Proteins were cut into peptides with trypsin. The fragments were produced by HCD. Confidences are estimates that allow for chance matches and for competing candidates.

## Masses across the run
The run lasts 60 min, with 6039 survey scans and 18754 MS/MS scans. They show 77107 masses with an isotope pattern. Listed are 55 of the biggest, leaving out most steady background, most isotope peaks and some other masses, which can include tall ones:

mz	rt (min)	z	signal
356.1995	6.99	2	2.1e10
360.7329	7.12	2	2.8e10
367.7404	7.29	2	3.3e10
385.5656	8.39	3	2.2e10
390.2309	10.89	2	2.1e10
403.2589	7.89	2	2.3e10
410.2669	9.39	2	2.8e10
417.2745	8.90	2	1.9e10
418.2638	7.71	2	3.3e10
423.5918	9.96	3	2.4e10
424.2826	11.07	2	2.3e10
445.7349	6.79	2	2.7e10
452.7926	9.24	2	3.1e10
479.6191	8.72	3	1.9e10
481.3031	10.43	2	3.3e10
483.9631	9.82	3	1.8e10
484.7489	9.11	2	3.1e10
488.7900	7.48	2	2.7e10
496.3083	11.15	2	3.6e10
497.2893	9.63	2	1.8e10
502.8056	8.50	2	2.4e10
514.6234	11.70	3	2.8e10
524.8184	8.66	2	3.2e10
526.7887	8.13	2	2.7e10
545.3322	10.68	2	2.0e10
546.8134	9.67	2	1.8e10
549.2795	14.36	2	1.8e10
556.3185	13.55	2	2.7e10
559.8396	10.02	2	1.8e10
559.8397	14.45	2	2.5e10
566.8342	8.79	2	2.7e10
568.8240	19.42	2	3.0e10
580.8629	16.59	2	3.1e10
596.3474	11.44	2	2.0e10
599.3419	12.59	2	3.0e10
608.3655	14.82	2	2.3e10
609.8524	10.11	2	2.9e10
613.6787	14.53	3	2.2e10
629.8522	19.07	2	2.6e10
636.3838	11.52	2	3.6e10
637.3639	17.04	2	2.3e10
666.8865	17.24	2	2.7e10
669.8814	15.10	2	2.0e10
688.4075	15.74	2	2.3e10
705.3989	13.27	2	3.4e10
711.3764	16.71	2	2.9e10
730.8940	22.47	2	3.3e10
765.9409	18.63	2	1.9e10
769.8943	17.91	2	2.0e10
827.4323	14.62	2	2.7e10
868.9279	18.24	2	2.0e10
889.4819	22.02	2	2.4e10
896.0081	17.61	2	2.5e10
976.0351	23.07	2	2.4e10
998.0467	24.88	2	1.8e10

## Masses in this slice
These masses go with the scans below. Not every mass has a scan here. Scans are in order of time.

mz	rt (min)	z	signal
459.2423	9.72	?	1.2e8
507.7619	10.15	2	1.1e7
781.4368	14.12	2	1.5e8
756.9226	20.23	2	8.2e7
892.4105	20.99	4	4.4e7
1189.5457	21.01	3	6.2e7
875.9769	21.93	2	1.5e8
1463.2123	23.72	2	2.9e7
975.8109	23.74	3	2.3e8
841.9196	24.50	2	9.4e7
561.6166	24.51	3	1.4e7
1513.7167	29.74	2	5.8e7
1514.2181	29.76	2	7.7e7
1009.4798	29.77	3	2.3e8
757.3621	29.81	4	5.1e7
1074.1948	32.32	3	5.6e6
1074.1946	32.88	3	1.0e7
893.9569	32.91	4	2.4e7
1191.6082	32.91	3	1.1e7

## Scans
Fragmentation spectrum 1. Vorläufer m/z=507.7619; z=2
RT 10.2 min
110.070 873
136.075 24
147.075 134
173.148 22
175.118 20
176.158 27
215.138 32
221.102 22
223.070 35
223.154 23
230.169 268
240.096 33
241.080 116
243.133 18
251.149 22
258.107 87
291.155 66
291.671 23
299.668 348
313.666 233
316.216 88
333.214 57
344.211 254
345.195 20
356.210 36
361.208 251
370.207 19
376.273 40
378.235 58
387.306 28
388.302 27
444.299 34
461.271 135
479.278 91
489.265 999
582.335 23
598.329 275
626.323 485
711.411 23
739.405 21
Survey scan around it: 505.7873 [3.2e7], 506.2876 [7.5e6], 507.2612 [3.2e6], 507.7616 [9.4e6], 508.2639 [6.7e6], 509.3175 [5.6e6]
Hits: not identified

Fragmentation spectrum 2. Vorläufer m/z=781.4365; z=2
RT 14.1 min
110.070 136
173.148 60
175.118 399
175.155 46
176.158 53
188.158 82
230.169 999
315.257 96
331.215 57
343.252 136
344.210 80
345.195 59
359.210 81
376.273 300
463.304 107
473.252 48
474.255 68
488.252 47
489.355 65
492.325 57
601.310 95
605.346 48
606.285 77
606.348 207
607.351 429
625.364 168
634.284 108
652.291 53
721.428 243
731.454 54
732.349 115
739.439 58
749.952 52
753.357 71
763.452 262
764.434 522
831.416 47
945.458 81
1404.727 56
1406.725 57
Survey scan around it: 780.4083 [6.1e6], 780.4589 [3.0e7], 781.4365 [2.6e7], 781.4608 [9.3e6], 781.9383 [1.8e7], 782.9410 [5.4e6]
Hits:
  [TMT6plex]-NQEMVNQIK[TMT6plex] | 90%
Matched peaks: whole tag 230.169, b(1) 344.210, y(1) 376.273, y(2) 489.355, b(3) 601.310, y(4) 731.454, b(4) 732.349, b(5) 831.416, b(6) 945.458

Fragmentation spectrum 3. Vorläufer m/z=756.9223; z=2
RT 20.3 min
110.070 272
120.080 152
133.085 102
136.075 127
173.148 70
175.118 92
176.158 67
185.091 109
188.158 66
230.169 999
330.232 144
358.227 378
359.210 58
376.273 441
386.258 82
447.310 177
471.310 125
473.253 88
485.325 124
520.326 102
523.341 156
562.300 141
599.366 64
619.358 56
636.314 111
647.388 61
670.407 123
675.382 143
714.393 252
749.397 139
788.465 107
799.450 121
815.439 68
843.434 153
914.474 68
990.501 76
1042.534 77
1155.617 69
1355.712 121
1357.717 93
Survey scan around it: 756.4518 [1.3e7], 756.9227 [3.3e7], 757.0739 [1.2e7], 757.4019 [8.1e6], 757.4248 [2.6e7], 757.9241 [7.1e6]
Hits:
  [TMT6plex]-QIQDEFFK[TMT6plex] | 99%
Matched peaks: imm F 120.080, whole tag 230.169, a(1) 330.232, b(1) 358.227, y(1) 376.273, b(2) 471.310, y(2) 523.341, b(3) 599.366, y(3) 670.407, b(4) 714.393, y(4) 799.450, a(5) 815.439, b(5) 843.434, y(5) 914.474, b(6) 990.501, y(6) 1042.534, y(7) 1155.617

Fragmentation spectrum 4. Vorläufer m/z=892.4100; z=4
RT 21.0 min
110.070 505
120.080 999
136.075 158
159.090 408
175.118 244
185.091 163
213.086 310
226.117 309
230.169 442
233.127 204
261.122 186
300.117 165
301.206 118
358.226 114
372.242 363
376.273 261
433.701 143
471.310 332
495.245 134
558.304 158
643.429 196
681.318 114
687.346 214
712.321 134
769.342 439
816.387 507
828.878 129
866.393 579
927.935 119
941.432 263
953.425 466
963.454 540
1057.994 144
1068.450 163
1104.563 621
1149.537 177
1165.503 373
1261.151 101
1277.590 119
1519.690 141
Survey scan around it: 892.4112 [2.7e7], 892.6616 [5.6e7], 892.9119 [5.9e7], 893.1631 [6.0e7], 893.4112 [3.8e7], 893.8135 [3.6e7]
Hits:
  [TMT6plex]-QAEEEFWQNQHPQPYIFPDSPGGTSYER | 99%
Matched peaks: imm H 110.070, imm F 120.080, imm Y 136.075, imm W 159.090, y(1) 175.118, SP internal 185.091, PD internal 213.086, PQ internal 226.117, whole tag 230.169, PY-CO internal 233.127, PY internal 261.122, PDS internal 300.117, b(1) 358.226, y(8)++ 433.701, b(3) 558.304, b(4) 687.346, y(6) 712.321, y(7) 769.342, b(5) 816.387, b(11)++ 828.878, y(8) 866.393, b(13)++ 941.432, y(9) 953.425, b(6) 963.454, y(10) 1068.450, b(7) 1149.537, y(11) 1165.503, b(8) 1277.590, b(10) 1519.690

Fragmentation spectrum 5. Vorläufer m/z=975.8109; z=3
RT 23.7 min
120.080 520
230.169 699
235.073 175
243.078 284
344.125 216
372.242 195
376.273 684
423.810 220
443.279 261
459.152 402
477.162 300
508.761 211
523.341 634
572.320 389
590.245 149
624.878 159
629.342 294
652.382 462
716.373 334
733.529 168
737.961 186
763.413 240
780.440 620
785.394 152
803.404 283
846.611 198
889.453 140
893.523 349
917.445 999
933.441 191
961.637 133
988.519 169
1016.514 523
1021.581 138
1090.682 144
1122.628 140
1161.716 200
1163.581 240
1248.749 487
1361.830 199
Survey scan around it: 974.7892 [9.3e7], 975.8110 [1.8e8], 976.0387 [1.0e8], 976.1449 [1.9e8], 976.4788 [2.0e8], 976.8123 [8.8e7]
Hits:
  [TMT6plex]-AEGTASSNVFSM[Oxidation]FDQSQIQEFK[TMT6plex] | 90%
Matched peaks: imm F 120.080, whole tag 230.169, y(1) 376.273, y(2) 523.341, y(3) 652.382, y(4)-NH3 763.413, y(4) 780.440, y(5) 893.523, y(6) 1021.581

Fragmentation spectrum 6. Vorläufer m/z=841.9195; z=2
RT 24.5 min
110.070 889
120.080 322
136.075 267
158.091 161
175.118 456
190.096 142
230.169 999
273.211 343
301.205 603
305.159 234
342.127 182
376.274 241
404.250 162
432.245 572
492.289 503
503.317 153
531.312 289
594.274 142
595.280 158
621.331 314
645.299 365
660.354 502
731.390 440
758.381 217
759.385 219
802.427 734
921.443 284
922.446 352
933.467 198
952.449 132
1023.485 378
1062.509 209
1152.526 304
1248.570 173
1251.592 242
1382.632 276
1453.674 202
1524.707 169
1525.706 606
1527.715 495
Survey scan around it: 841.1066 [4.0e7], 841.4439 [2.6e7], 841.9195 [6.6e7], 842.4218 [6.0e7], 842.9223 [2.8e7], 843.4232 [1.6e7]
Hits:
  [TMT6plex]-AMVEAAMEEGIFR | 99%
Matched peaks: imm F 120.080, y(1)-NH3 158.091, y(1) 175.118, whole tag 230.169, a(1) 273.211, b(1) 301.205, y(2)-NH3 305.159, a(2) 404.250, b(2) 432.245, y(4) 492.289, a(3) 503.317, b(3) 531.312, y(5) 621.331, b(4) 660.354, b(5) 731.390, b(6) 802.427, b(7) 933.467, y(8) 952.449, y(9) 1023.485, b(8) 1062.509, y(10) 1152.526, b(10) 1248.570, y(11) 1251.592, y(12) 1382.632

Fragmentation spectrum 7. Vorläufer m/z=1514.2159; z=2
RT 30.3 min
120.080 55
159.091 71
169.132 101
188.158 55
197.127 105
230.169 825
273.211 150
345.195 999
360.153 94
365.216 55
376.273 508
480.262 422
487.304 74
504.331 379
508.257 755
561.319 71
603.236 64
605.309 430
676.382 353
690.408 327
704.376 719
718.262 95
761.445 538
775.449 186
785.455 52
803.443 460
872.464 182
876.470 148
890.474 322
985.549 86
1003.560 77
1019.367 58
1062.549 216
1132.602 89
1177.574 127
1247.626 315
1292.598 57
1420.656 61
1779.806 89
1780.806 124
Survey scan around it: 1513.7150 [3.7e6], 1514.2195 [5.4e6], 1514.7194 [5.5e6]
Hits:
  [TMT6plex]-DYPVVSIEDPFDQDDWDAWQK[TMT6plex] via the M+1 peak | 99%
Matched peaks: imm F 120.080, imm W 159.091, PV-CO internal 169.132, PV internal 197.127, whole tag 230.169, b(1) 345.195, DPF internal 360.153, y(1) 376.273, a(2) 480.262, y(2)-NH3 487.304, y(2) 504.331, b(2) 508.257, PFDQD internal 603.236, b(3) 605.309, a(4) 676.382, y(3) 690.408, b(4) 704.376, PFDQDD internal 718.262, y(4) 761.445, a(5) 775.449, b(5) 803.443, b(6)-H2O 872.464, y(5) 876.470, b(6) 890.474, b(7)-H2O 985.549, b(7) 1003.560, y(6) 1062.549, b(8) 1132.602, y(7) 1177.574, b(9) 1247.626, y(8) 1292.598, y(9) 1420.656, y(12) 1779.806, y(12) 13C 1780.806

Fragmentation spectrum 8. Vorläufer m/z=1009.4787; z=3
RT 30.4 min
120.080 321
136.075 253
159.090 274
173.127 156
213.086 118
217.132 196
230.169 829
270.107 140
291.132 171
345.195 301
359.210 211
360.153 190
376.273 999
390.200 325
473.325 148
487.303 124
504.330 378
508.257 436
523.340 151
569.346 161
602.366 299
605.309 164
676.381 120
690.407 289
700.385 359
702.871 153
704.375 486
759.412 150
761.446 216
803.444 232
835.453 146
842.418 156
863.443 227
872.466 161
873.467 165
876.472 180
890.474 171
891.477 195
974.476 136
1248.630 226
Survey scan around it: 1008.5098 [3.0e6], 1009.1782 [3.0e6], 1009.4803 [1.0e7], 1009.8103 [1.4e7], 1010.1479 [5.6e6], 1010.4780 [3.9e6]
Hits:
  [TMT6plex]-DYPVVSIEDPFDQDDWDAWQK[TMT6plex] | 99%
Matched peaks: imm F 120.080, imm Y 136.075, imm W 159.090, DP internal 213.086, whole tag 230.169, b(1) 345.195, DPF internal 360.153, y(1) 376.273, y(2)-NH3 487.303, y(2) 504.330, b(2) 508.257, b(3) 605.309, a(4) 676.381, y(3) 690.407, b(4) 704.375, y(4) 761.446, b(5) 803.444, b(6)-H2O 872.466, b(6)-H2O 13C 873.467, y(5) 876.472, b(6) 890.474

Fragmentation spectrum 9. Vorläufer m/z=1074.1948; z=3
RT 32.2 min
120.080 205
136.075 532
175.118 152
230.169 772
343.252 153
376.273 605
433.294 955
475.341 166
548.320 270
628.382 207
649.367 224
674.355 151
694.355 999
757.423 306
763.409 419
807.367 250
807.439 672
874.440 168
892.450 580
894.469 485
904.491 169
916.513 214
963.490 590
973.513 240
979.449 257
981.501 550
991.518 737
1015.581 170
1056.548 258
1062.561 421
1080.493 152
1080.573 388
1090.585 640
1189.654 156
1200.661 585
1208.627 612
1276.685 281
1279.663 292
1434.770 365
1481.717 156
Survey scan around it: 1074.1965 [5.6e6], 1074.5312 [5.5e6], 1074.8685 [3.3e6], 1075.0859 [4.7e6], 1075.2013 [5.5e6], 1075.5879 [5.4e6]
Hits:
  [TMT6plex]-STFEISSVQASDEGNYSVVVENTDGK[TMT6plex] | 95%
Matched peaks: imm F 120.080, imm Y 136.075, whole tag 230.169, y(1) 376.273, y(2) 433.294, y(3) 548.320, y(4) 649.367, b(4) 694.355, y(5) 763.409, b(5) 807.439, y(6)-H2O 874.440, y(6) 892.450, b(6) 894.469, b(7)-H2O 963.490, y(7)-H2O 973.513, b(7) 981.501, y(7) 991.518, b(8)-H2O 1062.561, b(8) 1080.573, y(8) 1090.585, y(9) 1189.654, b(9) 1208.627, y(10) 1276.685, b(10) 1279.663, b(12) 1481.717

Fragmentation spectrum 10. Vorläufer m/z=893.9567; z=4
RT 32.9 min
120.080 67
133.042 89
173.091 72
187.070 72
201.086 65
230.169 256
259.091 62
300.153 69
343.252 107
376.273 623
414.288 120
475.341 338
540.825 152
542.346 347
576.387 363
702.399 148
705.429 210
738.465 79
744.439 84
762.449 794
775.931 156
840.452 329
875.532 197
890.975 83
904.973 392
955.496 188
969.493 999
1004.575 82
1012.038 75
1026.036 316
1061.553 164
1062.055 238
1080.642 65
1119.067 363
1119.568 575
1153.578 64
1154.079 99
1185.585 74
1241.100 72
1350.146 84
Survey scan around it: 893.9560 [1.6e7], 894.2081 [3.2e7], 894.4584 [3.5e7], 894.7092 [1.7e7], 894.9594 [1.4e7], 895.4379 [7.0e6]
Hits:
  [TMT6plex]-LAQPVWRPPEFEEELADC[Carbamidomethyl]TAELGETVK[TMT6plex] | 99%
Matched peaks: imm F 120.080, imm C(cam) 133.042, TA internal 173.091, AD internal 187.070, AE internal 201.086, whole tag 230.169, EE internal 259.091, LAD internal 300.153, b(1) 343.252, y(1) 376.273, b(2) 414.288, y(2) 475.341, b(7)++ 540.825, b(3) 542.346, y(3) 576.387, b(10)++ 702.399, y(4) 705.429, b(5) 738.465, y(5)-H2O 744.439, y(5) 762.449, b(11)++ 775.931, b(12)++ 840.452, y(6) 875.532, b(13)++ 904.973, b(14)++ 969.493, y(7) 1004.575, b(15)++ 1026.036, b(16)++ 1061.553, b(16)++ 13C 1062.055, b(7) 1080.642, b(17)++ 1119.067, b(17)++ 13C 1119.568, b(19)-NH3++ 1241.100

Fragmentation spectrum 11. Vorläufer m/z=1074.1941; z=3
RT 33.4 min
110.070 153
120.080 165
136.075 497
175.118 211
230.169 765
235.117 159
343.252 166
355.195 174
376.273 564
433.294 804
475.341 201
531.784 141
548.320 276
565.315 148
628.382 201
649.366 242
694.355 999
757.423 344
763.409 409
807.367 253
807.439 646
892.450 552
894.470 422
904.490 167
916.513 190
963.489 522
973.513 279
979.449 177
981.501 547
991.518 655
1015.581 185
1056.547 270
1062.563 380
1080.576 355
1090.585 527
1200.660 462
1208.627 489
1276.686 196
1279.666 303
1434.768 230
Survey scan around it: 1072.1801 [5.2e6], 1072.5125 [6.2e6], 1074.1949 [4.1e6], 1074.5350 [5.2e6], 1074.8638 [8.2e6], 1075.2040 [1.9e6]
Same precursor as scan 9. Shared peaks include scan 9's y(2), y(3), y(4), y(5), y(6), y(7), y(8) and y(10).
Hits:
  [TMT6plex]-STFEISSVQASDEGNYSVVVENTDGK[TMT6plex] | 95%
Matched peaks: imm F 120.080, imm Y 136.075, whole tag 230.169, y(1) 376.273, y(2) 433.294, y(3) 548.320, b(3) 565.315, y(4) 649.366, b(4) 694.355, y(5) 763.409, b(5) 807.439, y(6) 892.450, b(6) 894.470, b(7)-H2O 963.489, y(7)-H2O 973.513, b(7) 981.501, y(7) 991.518, b(8)-H2O 1062.563, b(8) 1080.576, y(8) 1090.585, b(9) 1208.627, y(10) 1276.686, b(10) 1279.666

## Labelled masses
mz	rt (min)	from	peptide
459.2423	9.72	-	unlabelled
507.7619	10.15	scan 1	unlabelled
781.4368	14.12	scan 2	[TMT6plex]-NQEMVNQIK[TMT6plex]
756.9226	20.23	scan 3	[TMT6plex]-QIQDEFFK[TMT6plex]
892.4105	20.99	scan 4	[TMT6plex]-QAEEEFWQNQHPQPYIFPDSPGGTSYER
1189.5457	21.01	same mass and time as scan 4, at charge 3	[TMT6plex]-QAEEEFWQNQHPQPYIFPDSPGGTSYER
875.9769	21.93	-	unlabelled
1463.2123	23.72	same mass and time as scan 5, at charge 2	[TMT6plex]-AEGTASSNVFSM[Oxidation]FDQSQIQEFK[TMT6plex]
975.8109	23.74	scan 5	[TMT6plex]-AEGTASSNVFSM[Oxidation]FDQSQIQEFK[TMT6plex]
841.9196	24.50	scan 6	[TMT6plex]-AMVEAAMEEGIFR
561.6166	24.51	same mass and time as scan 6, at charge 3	[TMT6plex]-AMVEAAMEEGIFR
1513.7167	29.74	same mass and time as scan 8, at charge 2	[TMT6plex]-DYPVVSIEDPFDQDDWDAWQK[TMT6plex]
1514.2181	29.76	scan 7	[TMT6plex]-DYPVVSIEDPFDQDDWDAWQK[TMT6plex] via the M+1 peak
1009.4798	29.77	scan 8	[TMT6plex]-DYPVVSIEDPFDQDDWDAWQK[TMT6plex]
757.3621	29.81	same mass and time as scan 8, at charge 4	[TMT6plex]-DYPVVSIEDPFDQDDWDAWQK[TMT6plex]
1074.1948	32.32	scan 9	[TMT6plex]-STFEISSVQASDEGNYSVVVENTDGK[TMT6plex]
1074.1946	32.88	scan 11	[TMT6plex]-STFEISSVQASDEGNYSVVVENTDGK[TMT6plex]
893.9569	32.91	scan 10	[TMT6plex]-LAQPVWRPPEFEEELADC[Carbamidomethyl]TAELGETVK[TMT6plex]
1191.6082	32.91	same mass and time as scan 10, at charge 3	[TMT6plex]-LAQPVWRPPEFEEELADC[Carbamidomethyl]TAELGETVK[TMT6plex]